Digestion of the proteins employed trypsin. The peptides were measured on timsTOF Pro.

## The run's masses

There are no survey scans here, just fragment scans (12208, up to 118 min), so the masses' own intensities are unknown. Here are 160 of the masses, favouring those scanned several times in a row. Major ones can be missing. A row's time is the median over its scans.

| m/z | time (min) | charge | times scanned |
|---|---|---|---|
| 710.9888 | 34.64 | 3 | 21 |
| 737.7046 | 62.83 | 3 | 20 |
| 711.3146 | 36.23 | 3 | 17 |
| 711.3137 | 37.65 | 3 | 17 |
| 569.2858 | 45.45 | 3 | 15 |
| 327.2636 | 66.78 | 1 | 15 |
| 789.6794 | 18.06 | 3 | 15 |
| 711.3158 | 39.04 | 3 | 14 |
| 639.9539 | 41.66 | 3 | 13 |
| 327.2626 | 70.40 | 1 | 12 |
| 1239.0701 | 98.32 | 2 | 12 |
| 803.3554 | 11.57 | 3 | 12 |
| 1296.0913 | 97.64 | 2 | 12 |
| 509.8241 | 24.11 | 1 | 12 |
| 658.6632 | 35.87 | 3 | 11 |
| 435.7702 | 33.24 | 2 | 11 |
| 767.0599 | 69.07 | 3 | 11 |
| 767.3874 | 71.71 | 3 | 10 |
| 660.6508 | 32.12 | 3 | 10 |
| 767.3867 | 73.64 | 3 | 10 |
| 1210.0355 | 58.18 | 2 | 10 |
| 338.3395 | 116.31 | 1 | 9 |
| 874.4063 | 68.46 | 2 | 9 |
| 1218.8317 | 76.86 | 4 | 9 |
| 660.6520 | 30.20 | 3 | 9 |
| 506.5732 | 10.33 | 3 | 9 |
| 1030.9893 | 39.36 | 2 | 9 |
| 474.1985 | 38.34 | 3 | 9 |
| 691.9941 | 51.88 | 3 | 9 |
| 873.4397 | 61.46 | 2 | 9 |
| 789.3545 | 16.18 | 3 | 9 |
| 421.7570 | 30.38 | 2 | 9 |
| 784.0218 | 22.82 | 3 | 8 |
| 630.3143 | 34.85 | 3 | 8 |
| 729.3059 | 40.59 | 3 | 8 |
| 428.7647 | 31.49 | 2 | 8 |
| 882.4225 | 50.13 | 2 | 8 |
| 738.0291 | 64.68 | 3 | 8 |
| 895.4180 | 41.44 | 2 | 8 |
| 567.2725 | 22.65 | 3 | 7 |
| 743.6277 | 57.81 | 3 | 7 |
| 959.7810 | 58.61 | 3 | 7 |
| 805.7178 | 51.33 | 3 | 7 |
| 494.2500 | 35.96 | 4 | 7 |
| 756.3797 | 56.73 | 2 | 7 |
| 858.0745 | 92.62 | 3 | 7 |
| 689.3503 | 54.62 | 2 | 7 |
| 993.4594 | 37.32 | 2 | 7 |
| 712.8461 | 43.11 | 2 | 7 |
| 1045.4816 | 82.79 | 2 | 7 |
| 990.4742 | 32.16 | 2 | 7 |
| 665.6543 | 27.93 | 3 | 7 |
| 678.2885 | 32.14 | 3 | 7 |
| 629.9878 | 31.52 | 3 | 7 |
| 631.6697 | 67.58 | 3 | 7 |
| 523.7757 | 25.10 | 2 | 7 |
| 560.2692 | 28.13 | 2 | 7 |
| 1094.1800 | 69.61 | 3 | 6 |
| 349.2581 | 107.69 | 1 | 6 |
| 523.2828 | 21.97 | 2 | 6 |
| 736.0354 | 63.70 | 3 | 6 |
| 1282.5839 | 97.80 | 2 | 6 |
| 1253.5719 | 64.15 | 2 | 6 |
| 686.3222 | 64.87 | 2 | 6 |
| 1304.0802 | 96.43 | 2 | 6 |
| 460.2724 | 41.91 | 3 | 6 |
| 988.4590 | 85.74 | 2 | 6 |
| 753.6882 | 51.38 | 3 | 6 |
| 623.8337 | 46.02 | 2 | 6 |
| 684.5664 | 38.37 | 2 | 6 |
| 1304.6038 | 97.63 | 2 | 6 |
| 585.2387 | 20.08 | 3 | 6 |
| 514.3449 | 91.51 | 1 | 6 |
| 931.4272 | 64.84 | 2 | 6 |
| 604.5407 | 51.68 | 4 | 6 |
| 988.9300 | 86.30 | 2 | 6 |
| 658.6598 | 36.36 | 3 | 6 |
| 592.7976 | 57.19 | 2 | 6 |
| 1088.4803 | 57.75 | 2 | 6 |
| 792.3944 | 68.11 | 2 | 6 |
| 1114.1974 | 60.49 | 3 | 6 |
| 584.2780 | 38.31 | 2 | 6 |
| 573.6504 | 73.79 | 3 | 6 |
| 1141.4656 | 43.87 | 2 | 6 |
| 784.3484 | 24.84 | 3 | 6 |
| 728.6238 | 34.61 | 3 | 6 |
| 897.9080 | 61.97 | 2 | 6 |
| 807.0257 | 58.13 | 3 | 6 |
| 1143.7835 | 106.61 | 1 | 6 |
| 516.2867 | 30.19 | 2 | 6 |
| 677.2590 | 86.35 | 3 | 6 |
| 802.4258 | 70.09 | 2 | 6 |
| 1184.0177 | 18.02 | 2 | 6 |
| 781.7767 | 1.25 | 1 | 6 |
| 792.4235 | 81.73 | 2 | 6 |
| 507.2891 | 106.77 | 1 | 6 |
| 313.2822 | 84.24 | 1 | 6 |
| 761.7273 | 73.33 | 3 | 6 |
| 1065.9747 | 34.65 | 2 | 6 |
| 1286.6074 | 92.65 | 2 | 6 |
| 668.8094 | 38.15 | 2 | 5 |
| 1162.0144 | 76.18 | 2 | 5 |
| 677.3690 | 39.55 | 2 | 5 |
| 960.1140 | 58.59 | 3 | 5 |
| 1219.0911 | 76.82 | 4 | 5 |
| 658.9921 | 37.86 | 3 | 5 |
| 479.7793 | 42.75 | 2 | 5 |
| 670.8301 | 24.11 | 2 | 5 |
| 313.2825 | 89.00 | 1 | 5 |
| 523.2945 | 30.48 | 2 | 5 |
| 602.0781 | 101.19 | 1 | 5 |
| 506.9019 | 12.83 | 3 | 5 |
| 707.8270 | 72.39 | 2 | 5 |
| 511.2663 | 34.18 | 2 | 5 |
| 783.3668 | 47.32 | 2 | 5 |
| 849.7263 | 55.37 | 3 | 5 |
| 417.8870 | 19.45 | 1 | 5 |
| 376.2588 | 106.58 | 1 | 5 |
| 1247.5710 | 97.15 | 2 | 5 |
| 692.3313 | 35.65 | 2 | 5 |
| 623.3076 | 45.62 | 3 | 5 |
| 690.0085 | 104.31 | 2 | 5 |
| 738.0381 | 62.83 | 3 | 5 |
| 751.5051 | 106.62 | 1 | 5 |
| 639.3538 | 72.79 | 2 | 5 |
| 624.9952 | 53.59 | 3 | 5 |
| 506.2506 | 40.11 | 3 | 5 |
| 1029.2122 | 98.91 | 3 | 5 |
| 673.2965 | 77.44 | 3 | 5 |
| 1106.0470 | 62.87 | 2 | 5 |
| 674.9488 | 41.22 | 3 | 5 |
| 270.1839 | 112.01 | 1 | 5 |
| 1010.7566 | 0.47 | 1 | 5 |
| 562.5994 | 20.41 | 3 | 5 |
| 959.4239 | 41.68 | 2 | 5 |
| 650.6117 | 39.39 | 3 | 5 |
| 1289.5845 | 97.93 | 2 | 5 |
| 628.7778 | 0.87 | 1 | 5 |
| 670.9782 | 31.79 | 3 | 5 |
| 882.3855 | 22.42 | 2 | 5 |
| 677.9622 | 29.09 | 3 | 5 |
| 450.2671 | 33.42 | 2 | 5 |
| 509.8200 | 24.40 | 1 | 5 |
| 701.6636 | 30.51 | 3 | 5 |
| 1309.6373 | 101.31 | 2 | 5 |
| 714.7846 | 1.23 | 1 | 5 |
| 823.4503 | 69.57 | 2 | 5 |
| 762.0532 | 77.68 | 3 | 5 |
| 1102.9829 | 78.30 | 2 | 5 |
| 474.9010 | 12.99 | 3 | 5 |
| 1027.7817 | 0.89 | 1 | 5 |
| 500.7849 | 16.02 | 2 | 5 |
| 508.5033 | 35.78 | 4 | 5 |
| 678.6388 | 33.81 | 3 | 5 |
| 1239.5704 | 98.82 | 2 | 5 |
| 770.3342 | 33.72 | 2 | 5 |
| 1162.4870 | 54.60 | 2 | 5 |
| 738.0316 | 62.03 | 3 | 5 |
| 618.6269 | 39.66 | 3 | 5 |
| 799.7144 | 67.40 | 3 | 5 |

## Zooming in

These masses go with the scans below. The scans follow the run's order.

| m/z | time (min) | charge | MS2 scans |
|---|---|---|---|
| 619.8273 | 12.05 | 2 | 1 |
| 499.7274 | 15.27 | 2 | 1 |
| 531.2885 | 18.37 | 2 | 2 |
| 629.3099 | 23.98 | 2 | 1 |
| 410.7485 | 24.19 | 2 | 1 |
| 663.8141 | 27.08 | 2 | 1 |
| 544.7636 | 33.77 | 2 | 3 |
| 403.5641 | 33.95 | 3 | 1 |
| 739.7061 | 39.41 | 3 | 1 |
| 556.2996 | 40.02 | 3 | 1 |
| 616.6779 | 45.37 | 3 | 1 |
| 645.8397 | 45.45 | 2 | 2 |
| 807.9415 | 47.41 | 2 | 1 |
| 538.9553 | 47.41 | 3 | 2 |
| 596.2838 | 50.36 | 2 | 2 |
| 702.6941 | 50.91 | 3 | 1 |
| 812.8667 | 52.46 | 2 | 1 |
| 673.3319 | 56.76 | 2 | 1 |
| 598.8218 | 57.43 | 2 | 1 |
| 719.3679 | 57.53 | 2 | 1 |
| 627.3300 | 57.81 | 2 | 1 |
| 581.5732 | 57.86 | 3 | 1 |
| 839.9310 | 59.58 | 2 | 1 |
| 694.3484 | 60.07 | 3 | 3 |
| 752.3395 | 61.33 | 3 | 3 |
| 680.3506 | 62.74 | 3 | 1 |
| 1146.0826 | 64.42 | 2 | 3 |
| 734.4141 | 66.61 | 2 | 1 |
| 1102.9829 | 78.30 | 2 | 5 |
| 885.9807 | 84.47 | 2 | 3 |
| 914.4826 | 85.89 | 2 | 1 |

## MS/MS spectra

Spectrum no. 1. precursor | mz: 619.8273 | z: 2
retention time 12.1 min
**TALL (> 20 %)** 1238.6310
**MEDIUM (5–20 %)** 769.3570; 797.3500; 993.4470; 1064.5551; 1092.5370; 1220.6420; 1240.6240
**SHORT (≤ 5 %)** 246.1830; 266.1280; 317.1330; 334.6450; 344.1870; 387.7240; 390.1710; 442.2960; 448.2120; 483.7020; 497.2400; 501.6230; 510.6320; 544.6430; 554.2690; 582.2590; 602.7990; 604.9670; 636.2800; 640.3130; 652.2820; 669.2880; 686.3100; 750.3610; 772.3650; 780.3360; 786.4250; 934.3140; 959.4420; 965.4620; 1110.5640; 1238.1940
Best hit: (pyro)-QRGQESQPVVK
How sure: secure
Peak labels: y2 246.18 | b7-H2O 2+ 390.17 | y4 442.30 | b9 2+ 497.24 | b5 582.26 | b6 669.29 | a7 769.36 | b7-NH3 780.34 | y7 786.43 | b7 797.35 | b10 1092.54 | y10-NH3 1110.56

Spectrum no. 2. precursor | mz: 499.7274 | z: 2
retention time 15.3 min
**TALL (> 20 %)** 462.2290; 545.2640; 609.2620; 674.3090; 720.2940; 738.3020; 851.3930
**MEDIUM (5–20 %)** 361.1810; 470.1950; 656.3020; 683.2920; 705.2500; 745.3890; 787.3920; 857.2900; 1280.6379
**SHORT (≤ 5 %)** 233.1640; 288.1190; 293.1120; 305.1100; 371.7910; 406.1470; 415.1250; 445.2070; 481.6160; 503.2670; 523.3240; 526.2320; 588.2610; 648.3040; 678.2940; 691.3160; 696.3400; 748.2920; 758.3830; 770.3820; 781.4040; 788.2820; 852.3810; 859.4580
Best hit: FIEM(ox)TGER
How sure: secure
Peak labels: a2 233.16 | internal-TGE 288.12 | y3 361.18 | y4-NH3 445.21 | y4 462.23 | y5-CH4SO 545.26 | y5 609.26 | y6-CH4SO 674.31 | y6-H2O 720.29 | y6 738.30 | y7-CH4SO 787.39 | y7 851.39

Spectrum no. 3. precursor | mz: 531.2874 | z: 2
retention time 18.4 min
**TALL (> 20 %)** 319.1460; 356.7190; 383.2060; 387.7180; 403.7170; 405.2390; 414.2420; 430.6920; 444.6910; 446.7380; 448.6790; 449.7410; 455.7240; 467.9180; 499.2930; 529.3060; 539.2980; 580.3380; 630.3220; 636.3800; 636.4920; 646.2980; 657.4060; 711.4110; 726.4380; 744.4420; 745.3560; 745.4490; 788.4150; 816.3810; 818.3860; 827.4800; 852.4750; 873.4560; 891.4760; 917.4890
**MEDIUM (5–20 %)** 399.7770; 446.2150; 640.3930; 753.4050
Best hit: GLM(ox)SKPWVK
How sure: secure
Peak labels: internal-PWV 383.21 | prec-CH4SO 2+ 499.29 | y4 529.31 | b6 630.32 | y5-NH3 640.39 | y5 657.41 | y6-H2O 726.44 | y6 744.44 | y7-CH4SO 827.48 | y7-H2O 873.46 | y7 891.48

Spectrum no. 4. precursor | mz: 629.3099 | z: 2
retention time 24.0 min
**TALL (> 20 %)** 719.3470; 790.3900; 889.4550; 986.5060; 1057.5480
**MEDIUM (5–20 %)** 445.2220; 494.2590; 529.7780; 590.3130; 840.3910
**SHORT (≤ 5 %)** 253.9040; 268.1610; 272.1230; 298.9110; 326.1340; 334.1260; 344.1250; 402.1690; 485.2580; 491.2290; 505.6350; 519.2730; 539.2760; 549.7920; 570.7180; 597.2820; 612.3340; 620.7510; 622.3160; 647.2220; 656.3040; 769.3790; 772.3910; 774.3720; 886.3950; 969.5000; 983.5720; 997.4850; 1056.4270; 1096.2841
Best hit: no confident match

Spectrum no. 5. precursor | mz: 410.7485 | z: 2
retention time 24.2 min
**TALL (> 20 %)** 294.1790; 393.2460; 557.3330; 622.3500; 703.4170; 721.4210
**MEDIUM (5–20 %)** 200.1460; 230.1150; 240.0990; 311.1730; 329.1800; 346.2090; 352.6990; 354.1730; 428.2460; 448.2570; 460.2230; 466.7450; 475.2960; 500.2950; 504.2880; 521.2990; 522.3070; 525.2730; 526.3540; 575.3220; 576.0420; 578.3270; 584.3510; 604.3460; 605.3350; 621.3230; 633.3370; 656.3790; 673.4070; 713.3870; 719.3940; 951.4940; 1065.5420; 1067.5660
Best hit: no peptide assigned

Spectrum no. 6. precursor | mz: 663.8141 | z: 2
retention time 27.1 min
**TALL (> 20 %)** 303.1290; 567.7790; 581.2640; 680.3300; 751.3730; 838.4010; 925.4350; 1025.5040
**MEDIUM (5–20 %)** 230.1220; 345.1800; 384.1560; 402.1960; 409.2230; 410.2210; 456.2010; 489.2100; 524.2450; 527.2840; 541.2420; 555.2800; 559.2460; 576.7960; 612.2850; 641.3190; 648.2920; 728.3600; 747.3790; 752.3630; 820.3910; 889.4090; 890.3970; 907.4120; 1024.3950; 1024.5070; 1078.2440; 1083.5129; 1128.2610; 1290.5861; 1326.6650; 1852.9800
Best hit: SSQVSSAVGDYAR
How sure: secure
Peak labels: b3 303.13 | b4 402.20 | y3 409.22 | y4 524.25 | b6-NH3 559.25 | y11-H2O 2+ 567.78 | y11 2+ 576.80 | y5 581.26 | y6 680.33 | b8-H2O 728.36 | y7 751.37 | y8-H2O 820.39 | y8 838.40 | y9-H2O 907.41 | y9 925.44 | y10 1024.51

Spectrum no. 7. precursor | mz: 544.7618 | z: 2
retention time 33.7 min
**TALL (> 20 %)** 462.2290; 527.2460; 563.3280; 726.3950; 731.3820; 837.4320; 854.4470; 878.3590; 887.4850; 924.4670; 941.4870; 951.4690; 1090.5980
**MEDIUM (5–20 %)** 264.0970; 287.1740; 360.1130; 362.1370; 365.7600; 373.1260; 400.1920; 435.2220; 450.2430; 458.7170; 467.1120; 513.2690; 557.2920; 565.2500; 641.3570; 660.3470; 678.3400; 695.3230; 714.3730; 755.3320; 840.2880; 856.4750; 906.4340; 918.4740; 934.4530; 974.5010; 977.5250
Best hit: M(ox)SQYIFGAR
How sure: secure
Peak labels: y4 450.24 | y5 563.33 | y6 726.40 | y7-NH3 837.43 | y7 854.45 | y8-NH3 924.47 | y8 941.49

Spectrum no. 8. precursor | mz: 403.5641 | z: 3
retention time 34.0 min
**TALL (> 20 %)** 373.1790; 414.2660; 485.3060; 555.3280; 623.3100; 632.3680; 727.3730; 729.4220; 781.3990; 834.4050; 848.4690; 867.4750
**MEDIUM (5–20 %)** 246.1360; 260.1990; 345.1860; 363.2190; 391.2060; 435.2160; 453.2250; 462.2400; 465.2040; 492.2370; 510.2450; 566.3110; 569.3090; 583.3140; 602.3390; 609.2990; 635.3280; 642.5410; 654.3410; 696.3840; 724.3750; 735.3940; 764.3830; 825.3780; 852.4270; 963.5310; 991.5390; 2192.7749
Best hit: AGTLHPFAGPIK
How sure: secure
Peak labels: y2 260.20 | y4 414.27 | b5-H2O 462.24 | y5 485.31 | y11 2+ 569.31 | internal-PFAGPI 583.31 | y6 632.37 | b7 724.38 | y7 729.42 | b9-H2O 834.41 | b9 852.43

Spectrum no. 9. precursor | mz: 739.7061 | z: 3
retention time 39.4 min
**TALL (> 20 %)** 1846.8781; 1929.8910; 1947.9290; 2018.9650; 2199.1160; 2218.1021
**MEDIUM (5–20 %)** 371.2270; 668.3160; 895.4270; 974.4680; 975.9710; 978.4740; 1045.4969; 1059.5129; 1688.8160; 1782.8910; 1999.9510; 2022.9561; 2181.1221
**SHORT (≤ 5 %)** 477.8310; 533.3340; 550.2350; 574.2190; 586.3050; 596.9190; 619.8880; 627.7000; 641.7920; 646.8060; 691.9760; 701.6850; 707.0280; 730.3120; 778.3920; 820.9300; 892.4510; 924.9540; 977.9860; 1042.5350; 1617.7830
Best hit: VVATGTATLM(ox)VDRRPTEPTDA
How sure: probable
Peak labels: b4 371.23 | y7 730.31 | y16 2+ 895.43 | y18 2+ 974.47 | y9 1042.54 | y20 2+ 1059.51 | y14 1617.78 | y15 1688.82 | y17-CH4SO 1782.89 | y17 1846.88 | y18-H2O 1929.89 | y18 1947.93 | y19 2018.97

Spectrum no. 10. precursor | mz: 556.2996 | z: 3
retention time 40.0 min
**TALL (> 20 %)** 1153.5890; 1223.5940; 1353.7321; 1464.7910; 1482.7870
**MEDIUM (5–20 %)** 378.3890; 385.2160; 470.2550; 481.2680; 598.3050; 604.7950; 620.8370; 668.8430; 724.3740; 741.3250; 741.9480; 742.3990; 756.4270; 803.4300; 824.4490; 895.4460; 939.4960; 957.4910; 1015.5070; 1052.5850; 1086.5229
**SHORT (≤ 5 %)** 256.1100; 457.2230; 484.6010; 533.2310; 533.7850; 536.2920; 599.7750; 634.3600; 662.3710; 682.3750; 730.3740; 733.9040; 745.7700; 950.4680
Best hit: AIESITLDREAAHLK
How sure: probable
Peak labels: internal-LDR 385.22 | y8 2+ 470.26 | y8 939.50 | y9 1052.59 | y12 1353.73 | y13-H2O 1464.79 | y13 1482.79

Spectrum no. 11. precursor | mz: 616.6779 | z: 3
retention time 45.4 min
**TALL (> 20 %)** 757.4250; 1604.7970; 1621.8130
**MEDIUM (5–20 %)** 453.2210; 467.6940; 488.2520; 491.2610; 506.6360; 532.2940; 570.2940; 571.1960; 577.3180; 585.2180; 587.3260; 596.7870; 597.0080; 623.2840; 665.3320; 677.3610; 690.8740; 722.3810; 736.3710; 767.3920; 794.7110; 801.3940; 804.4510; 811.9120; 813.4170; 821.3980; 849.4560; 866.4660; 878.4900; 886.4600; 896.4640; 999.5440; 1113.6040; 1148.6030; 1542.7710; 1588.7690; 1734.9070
Best hit: IIAATHQNLEGLVQQGR
How sure: secure
Peak labels: y4 488.25 | y5-NH3 570.29 | y5 587.33 | y7 757.43 | y14-NH3 2+ 767.39 | b8 849.46 | y8 886.46 | y9 999.54 | y10 1113.60 | b11 1148.60 | y15-NH3 1604.80 | y15 1621.81 | y16 1734.91

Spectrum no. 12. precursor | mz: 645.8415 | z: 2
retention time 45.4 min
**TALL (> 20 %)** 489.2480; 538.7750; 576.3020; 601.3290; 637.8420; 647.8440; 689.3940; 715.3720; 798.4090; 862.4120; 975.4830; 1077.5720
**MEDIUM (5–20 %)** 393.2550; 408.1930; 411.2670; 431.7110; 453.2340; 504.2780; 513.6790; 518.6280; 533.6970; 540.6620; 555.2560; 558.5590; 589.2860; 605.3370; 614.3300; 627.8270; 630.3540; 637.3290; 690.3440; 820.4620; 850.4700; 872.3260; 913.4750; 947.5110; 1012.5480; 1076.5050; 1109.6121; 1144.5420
Best hit: TLTLM(ox)GGPIDTR
How sure: secure
Peak labels: b4-H2O 411.27 | y8 2+ 431.71 | y4 504.28 | y10 2+ 538.78 | b5 576.30 | y5 601.33 | prec-NH3 2+ 637.33 | b7 690.34 | y7 715.37 | y8-CH4SO 798.41 | y8 862.41 | y9 975.48

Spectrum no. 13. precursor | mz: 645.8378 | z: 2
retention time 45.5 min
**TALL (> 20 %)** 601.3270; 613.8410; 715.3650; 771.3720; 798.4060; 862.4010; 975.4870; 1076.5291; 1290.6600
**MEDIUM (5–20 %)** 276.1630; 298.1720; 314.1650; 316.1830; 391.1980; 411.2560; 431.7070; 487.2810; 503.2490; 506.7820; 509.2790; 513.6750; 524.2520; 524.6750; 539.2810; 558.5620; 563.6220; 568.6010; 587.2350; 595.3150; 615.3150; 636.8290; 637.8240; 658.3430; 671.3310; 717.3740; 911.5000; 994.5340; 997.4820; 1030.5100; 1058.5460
Same precursor as scan 12 and at about the same time. Shared peaks include that scan's y5, y7, y8, y8 2+ and y9.
Best hit: TLTLM(ox)GGPIDTR
How sure: secure
Peak labels: y2 276.16 | b3-H2O 298.17 | b3 316.18 | y3 391.20 | b4-H2O 411.26 | y8 2+ 431.71 | y11 2+ 595.32 | y5 601.33 | b6-H2O 615.32 | prec-H2O 2+ 636.83 | y6 658.34 | y7 715.37 | y8-CH4SO 798.41 | y8 862.40 | y9 975.49 | b10-H2O 997.48 | y10 1076.53 | prec 1290.66

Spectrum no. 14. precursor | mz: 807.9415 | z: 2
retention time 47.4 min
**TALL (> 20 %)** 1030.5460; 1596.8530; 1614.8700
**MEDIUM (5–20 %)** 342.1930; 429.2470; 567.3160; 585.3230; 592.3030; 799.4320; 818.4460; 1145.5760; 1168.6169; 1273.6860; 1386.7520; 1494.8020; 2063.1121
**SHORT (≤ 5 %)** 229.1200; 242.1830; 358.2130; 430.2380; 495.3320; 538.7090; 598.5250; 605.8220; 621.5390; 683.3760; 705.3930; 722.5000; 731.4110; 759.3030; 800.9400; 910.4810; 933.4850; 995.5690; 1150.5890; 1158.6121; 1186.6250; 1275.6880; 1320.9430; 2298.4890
Best hit: EVIKDPDLIYPGQK
How sure: secure
Peak labels: b2 229.12 | internal-IK 242.18 | y4 429.25 | b5-H2O 567.32 | b5 585.32 | y5 592.30 | y6 705.39 | prec-NH3 2+ 799.43 | b8 910.48 | y8 933.49 | y9 1030.55 | y10 1145.58 | b10-H2O 1168.62 | b10 1186.63 | y11 1273.69 | y12 1386.75 | prec 1614.87

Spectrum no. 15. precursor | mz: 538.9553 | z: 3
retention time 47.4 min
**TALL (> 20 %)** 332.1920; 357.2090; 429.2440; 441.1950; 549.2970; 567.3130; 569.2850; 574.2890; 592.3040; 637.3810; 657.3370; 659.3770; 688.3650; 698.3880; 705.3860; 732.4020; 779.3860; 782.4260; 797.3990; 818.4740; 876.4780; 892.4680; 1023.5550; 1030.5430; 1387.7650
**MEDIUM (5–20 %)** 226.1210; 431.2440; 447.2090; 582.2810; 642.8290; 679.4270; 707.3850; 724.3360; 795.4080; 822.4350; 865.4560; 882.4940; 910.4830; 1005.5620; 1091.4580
Same neutral mass as scan 14, in a different charge state and at about the same time. Recurring here: scan 14's b8, y4, y5, y6 and y9.
Best hit: EVIKDPDLIYPGQK
How sure: probable
Peak labels: y3 332.19 | internal-IKD 357.21 | y4 429.24 | internal-DPDL 441.20 | b5-H2O 567.31 | y5 592.30 | y6-NH3 688.37 | y6 705.39 | b7-H2O 779.39 | b7 797.40 | y7 818.47 | b8-H2O 892.47 | b8 910.48 | b9-H2O 1005.56 | b9 1023.56 | y9 1030.54

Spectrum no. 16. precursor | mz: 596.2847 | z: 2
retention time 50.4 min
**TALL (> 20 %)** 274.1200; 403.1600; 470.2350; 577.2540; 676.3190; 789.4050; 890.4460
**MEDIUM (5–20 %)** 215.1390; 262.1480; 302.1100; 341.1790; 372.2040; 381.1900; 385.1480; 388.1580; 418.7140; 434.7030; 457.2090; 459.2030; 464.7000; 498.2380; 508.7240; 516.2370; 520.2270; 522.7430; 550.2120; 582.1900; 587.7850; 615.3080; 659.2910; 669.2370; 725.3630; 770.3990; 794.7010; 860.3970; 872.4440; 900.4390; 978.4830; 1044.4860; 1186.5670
Best hit: DWTLVGEESR
How sure: secure
Peak labels: y2 262.15 | a2 274.12 | b2 302.11 | b3-H2O 385.15 | b3 403.16 | b4-H2O 498.24 | b4 516.24 | y4 520.23 | y5 577.25 | b5 615.31 | y6-NH3 659.29 | y6 676.32 | y7 789.41 | y8-H2O 872.44 | y8 890.45

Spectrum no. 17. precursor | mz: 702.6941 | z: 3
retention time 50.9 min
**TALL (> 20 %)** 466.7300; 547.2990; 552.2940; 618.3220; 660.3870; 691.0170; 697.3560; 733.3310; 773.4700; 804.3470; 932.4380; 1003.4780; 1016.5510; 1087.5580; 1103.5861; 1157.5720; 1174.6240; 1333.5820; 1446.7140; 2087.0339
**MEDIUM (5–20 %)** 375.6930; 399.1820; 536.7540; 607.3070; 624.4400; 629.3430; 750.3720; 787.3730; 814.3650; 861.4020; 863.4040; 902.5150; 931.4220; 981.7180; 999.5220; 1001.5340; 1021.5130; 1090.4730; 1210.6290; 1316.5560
Best hit: KAPSYADQAASNELLETGIK
How sure: probable
Peak labels: b9 2+ 466.73 | b11-H2O 2+ 536.75 | y5 547.30 | y10 2+ 552.29 | b6 618.32 | y6 660.39 | y7 773.47 | b8 861.40 | y8 902.52 | b9 932.44 | y9-NH3 999.52 | b10 1003.48 | y9 1016.55 | y10 1103.59 | y11 1174.62 | b13-NH3 1316.56 | b13 1333.58

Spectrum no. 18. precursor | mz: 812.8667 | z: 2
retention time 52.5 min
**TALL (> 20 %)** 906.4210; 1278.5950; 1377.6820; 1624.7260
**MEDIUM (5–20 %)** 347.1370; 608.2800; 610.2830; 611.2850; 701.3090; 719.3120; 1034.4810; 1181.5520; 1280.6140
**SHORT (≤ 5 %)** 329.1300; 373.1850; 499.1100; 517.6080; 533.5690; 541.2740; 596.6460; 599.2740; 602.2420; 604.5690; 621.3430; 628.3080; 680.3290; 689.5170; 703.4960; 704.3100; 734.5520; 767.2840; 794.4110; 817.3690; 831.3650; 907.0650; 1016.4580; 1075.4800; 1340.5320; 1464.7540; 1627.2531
Best hit: C(cam)SVPFQPAQFGSDGK
How sure: probable
Peak labels: b3-H2O 329.13 | b3 347.14 | internal-PFQ 373.19 | internal-PFQPA 541.27 | y6 610.28 | y13-H2O 2+ 680.33 | b6-H2O 701.31 | b6 719.31 | y9 906.42 | y10-H2O 1016.46 | y10 1034.48 | y11 1181.55 | y12 1278.60 | y13 1377.68 | prec 1624.73

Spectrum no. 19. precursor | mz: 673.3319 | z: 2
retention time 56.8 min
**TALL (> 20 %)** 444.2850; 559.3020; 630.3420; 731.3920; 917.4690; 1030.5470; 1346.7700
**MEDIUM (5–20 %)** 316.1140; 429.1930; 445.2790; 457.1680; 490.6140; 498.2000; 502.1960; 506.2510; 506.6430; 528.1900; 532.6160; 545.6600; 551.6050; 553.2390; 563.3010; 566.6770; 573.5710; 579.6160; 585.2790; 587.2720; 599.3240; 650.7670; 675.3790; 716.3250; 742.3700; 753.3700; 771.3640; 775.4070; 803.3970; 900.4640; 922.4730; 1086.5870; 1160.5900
Best hit: DAEIWTADPSIK
How sure: secure
Peak labels: b3 316.11 | b4 429.19 | y4 444.29 | y5 559.30 | y6 630.34 | b6 716.33 | y7 731.39 | y8-NH3 900.46 | y8 917.47 | y9 1030.55

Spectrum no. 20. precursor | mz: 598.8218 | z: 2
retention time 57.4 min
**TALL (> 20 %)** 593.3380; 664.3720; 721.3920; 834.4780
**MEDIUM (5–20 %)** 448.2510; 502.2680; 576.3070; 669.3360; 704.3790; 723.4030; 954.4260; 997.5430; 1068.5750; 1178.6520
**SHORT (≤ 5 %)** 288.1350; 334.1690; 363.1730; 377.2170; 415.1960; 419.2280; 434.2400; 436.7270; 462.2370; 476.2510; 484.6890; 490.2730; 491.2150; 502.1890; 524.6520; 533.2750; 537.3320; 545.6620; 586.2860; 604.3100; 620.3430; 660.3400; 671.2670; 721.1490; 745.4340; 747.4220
Best hit: GAAYLGAGFTIR
How sure: secure
Peak labels: b4 363.17 | internal-AAYL 419.23 | a5 448.25 | b5 476.25 | y9-H2O 2+ 490.27 | b6 533.28 | y5-NH3 576.31 | y5 593.34 | b7 604.31 | y6 664.37 | y7-NH3 704.38 | y7 721.39 | y8 834.48 | y9 997.54 | y10 1068.58

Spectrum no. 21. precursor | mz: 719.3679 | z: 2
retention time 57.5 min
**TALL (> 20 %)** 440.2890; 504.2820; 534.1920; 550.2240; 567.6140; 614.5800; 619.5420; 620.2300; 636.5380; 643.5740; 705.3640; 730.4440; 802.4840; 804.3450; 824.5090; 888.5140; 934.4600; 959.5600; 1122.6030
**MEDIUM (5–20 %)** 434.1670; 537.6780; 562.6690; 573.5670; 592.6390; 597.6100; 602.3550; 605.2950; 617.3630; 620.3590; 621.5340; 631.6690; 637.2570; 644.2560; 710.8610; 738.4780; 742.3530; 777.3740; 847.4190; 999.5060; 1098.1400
Best hit: SGGNYASALLPIM(ox)K
How sure: secure
Peak labels: y4 504.28 | b6 550.22 | y5 617.36 | b7-NH3 620.23 | b7 637.26 | prec-NH3 2+ 710.86 | y6 730.44 | b9-NH3 804.35 | y8 888.51 | b10 934.46 | y9 959.56 | y10 1122.60

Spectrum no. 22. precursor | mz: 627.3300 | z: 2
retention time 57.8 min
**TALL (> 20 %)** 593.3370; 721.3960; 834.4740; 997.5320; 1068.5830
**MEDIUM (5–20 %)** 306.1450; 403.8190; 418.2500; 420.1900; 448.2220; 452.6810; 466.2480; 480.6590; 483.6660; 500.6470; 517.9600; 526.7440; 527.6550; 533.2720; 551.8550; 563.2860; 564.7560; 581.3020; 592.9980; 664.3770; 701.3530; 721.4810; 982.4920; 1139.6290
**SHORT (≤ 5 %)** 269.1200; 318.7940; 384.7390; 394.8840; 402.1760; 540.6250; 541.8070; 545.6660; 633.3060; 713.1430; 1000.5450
Against scan 20, the neutral mass is about 57.02 Da heavier. Shared peaks include that scan's y5, y6, y7, y8, y9 and y10. Moved by the same mass: that scan's b4 to 420.19, b5 to 533.27.
Best hit: (cam)-GAAYLGAGFTIR
How sure: favoured
Peak labels: internal-AAY 306.15 | b4-H2O 402.18 | b4 420.19 | b5 533.27 | y5 593.34 | y6 664.38 | y7 721.40 | y8 834.47 | y9 997.53 | y10 1068.58 | y11 1139.63

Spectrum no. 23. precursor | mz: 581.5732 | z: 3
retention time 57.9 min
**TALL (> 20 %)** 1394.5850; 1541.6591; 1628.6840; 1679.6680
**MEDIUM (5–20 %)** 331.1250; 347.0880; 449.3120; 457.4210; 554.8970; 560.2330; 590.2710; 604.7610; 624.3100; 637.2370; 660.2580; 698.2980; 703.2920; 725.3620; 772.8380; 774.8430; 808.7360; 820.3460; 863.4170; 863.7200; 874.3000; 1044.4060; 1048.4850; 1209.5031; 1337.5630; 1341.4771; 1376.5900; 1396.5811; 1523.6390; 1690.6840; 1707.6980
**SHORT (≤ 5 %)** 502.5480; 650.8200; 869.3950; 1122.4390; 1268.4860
Best hit: NSFGEC(cam)WHTGFWSK
How sure: probable
Peak labels: y9 2+ 604.76 | y5 624.31 | y6 725.36 | y8 1048.49 | y10 1337.56 | y11-H2O 1376.59 | y11 1394.59 | y12-H2O 1523.64 | y12 1541.66 | y13 1628.68

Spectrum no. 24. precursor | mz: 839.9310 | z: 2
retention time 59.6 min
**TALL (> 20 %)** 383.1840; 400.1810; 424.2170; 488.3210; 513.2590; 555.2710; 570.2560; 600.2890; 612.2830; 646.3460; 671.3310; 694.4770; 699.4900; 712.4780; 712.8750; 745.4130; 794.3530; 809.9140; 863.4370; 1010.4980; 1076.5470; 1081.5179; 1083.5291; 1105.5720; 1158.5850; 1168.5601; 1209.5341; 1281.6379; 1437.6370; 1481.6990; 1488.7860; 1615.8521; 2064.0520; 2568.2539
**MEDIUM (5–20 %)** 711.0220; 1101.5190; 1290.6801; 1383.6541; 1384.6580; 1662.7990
Best hit: VVVTGM(ox)GIISC(cam)LGNDK
How sure: uncertain
Peak labels: y11 2+ 612.28 | y10 1076.55

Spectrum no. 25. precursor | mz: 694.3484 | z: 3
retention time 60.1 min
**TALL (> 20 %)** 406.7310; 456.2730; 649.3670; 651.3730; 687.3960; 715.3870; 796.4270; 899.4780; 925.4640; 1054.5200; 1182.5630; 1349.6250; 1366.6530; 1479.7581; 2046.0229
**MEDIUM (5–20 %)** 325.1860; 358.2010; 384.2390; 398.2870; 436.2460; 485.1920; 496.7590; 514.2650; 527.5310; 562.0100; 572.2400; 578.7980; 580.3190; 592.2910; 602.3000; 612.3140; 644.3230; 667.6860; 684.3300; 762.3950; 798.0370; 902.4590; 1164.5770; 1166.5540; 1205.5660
Best hit: RGVAAM(ox)LPSQEEFPYTIR
How sure: secure
Peak labels: y5 2+ 325.19 | b7 2+ 358.20 | b4 384.24 | b8 2+ 406.73 | b10 2+ 514.27 | b11 2+ 578.80 | b6 602.30 | y5 649.37 | a7 687.40 | b7 715.39 | y6 796.43 | b9 899.48 | y7 925.46 | y8 1054.52 | y9-H2O 1164.58 | y9 1182.56 | y11-NH3 1349.63 | y11 1366.65 | y12 1479.76

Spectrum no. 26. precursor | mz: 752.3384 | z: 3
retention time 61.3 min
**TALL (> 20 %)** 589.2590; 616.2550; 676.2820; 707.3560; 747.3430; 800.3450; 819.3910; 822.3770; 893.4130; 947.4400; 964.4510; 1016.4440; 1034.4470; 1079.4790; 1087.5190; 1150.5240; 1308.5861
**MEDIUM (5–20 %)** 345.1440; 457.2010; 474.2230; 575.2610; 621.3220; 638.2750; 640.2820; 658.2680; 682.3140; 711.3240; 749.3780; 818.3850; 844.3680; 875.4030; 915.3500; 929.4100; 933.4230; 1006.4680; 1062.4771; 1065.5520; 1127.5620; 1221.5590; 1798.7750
Best hit: TASVTDTAAESAADAADSLSDSAK
How sure: probable
Peak labels: y10-NH3 2+ 474.22 | b6 575.26 | y7 707.36 | b8 747.34 | b9 818.39 | y8 822.38 | y9-H2O 875.40 | y9 893.41 | b10-H2O 929.41 | b10 947.44 | y10 964.45 | a11 1006.47 | b11-H2O 1016.44 | b11 1034.45 | y11-NH3 1062.48 | y11 1079.48 | y12 1150.52 | y13 1221.56 | y14 1308.59

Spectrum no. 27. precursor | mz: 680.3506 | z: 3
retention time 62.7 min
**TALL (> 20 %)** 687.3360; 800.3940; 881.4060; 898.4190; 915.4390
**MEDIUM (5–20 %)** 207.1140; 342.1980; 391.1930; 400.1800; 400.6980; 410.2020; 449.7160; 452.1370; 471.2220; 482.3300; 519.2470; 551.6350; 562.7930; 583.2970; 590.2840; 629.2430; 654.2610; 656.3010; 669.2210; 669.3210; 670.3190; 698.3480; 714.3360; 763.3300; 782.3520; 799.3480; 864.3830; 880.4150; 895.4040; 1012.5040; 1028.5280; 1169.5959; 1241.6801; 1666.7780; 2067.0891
Best hit: AIENDQQVLIDLPAQSER
How sure: probable
Peak labels: internal-LID 342.20 | y3 391.19 | b4-H2O 410.20 | y8-NH3 2+ 449.72 | y4 519.25 | y10-NH3 2+ 562.79 | y5 590.28 | b6-NH3 654.26 | y6-H2O 669.32 | y6 687.34 | b7 799.35 | b8-H2O 880.42 | b8 898.42 | y8 915.44 | y9 1028.53

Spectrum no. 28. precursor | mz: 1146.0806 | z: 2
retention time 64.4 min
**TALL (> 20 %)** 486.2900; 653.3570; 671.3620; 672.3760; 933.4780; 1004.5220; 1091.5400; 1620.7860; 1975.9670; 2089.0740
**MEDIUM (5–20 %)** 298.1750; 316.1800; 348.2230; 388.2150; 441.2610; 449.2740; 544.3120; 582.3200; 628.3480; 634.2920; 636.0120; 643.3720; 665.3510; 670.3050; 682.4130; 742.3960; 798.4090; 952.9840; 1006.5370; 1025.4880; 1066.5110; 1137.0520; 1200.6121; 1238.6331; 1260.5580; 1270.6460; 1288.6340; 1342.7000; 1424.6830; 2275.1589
Best hit: TTIAVGQPVADFSAPATSETTVK
How sure: probable
Peak labels: b3-H2O 298.18 | b3 316.18 | b5 486.29 | a7 643.37 | b7-H2O 653.36 | b7 671.36 | y9 933.48 | y19 2+ 952.98 | y10 1004.52 | y11 1091.54 | b12 1200.61 | y12 1238.63 | b13-NH3 1270.65 | y14 1424.68 | y16 1620.79 | y20 1975.97 | y21 2089.07

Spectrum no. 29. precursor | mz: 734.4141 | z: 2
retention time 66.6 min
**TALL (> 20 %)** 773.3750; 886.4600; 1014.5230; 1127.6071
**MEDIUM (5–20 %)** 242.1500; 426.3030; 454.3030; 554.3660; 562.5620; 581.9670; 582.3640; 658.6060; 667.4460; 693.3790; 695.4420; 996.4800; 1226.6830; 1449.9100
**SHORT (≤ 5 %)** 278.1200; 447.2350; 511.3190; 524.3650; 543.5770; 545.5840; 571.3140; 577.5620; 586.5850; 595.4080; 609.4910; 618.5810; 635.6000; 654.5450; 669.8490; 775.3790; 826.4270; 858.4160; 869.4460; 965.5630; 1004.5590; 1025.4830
Best hit: AGLVLQLPTEAEAR
How sure: probable
Peak labels: b3 242.15 | b5 454.30 | a6 554.37 | b6 582.36 | b7 695.44 | y7 773.38 | y8-NH3 869.45 | y8 886.46 | b10-H2O 1004.56 | y9 1014.52 | y10 1127.61 | y11 1226.68

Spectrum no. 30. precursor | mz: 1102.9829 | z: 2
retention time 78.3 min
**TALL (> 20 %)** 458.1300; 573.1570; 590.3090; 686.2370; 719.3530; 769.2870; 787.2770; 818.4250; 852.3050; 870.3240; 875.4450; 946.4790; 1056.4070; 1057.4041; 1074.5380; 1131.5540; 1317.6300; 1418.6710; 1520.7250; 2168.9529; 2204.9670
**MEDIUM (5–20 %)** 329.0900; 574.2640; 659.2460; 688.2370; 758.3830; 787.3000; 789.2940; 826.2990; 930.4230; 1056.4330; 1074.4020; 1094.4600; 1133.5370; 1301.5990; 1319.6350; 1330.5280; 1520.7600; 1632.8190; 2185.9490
Best hit: C(pyrocam)GGAEDITTWGQAGVEGSLADK
How sure: favoured
Peak labels: b4 329.09 | b5 458.13 | b6 573.16 | y6 590.31 | b7 686.24 | y7 719.35 | b8-H2O 769.29 | b8 787.30 | y8 818.43 | b9-H2O 870.32 | y9 875.45 | y18-NH3 2+ 930.42 | y10 946.48 | b10-H2O 1056.41 | b10 1074.40 | y11 1074.54 | prec-NH3 2+ 1094.46 | y12 1131.55 | y13 1317.63 | b13 1330.53 | y14 1418.67 | y16 1632.82 | prec 2204.97

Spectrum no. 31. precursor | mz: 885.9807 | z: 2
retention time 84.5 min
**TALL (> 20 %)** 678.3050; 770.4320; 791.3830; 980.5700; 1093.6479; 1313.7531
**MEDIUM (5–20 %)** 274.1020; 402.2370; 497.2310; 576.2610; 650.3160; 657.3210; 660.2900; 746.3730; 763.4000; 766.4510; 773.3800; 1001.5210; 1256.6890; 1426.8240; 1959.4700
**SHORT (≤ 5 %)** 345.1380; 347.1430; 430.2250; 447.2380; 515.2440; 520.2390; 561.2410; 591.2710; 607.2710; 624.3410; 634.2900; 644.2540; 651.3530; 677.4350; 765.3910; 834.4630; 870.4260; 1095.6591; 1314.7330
Best hit: SADALGYIPLPENVIAK
How sure: probable
Peak labels: b3 274.10 | b4 345.14 | b6-H2O 497.23 | b6 515.24 | b7-H2O 660.29 | b7 678.31 | y7 770.43 | b8-H2O 773.38 | b8 791.38 | b9-H2O 870.43 | y9 980.57 | b10 1001.52 | y10 1093.65 | y12 1313.75 | y13 1426.82

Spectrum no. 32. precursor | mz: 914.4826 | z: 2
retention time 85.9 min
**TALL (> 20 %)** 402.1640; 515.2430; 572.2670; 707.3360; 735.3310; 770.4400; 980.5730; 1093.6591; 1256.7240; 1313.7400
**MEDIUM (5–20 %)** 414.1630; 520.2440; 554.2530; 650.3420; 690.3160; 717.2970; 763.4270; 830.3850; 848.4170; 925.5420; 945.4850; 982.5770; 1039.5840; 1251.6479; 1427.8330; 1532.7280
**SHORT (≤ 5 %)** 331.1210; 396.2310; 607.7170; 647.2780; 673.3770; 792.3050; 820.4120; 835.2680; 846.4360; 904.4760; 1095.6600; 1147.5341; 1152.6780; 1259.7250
Against scan 31, the neutral mass is about 57.00 Da heavier. Shared peaks include scan 31's y7, y9, y10 and y12.
Best hit: (cam)-SADALGYIPLPENVIAK
How sure: favoured
Peak labels: b3 331.12 | b4 402.16 | b5 515.24 | b6-H2O 554.25 | b6 572.27 | y6 673.38 | a7 707.34 | b7 735.33 | y7 770.44 | b8 848.42 | b9 945.49 | y9 980.57 | y10 1093.66 | y11 1256.72 | y12 1313.74

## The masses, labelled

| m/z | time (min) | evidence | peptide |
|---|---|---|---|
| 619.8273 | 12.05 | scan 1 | (pyro)-QRGQESQPVVK |
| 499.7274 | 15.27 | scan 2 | FIEM(ox)TGER |
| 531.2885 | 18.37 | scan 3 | GLM(ox)SKPWVK |
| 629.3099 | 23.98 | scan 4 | not assigned |
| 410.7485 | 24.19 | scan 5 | not assigned |
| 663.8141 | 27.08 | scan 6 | SSQVSSAVGDYAR |
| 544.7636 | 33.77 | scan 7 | M(ox)SQYIFGAR |
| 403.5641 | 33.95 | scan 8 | AGTLHPFAGPIK |
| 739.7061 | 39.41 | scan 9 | VVATGTATLM(ox)VDRRPTEPTDA |
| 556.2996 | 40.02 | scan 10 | AIESITLDREAAHLK |
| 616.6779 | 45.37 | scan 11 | IIAATHQNLEGLVQQGR |
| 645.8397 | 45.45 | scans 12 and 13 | TLTLM(ox)GGPIDTR |
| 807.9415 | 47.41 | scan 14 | EVIKDPDLIYPGQK |
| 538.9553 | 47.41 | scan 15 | EVIKDPDLIYPGQK |
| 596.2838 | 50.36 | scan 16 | DWTLVGEESR |
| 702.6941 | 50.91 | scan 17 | KAPSYADQAASNELLETGIK |
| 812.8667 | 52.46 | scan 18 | C(cam)SVPFQPAQFGSDGK |
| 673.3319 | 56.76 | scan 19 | DAEIWTADPSIK |
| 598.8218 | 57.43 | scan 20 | GAAYLGAGFTIR |
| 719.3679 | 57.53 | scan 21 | SGGNYASALLPIM(ox)K |
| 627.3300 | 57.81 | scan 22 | (cam)-GAAYLGAGFTIR (uncertain) |
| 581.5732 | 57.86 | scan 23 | NSFGEC(cam)WHTGFWSK |
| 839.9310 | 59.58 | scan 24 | VVVTGM(ox)GIISC(cam)LGNDK (uncertain) |
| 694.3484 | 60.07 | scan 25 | RGVAAM(ox)LPSQEEFPYTIR |
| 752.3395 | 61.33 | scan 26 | TASVTDTAAESAADAADSLSDSAK |
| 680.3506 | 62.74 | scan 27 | AIENDQQVLIDLPAQSER |
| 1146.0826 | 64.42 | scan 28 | TTIAVGQPVADFSAPATSETTVK |
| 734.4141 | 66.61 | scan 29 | AGLVLQLPTEAEAR |
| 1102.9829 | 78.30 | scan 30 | C(pyrocam)GGAEDITTWGQAGVEGSLADK (uncertain) |
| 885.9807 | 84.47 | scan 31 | SADALGYIPLPENVIAK |
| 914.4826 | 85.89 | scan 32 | (cam)-SADALGYIPLPENVIAK (uncertain) |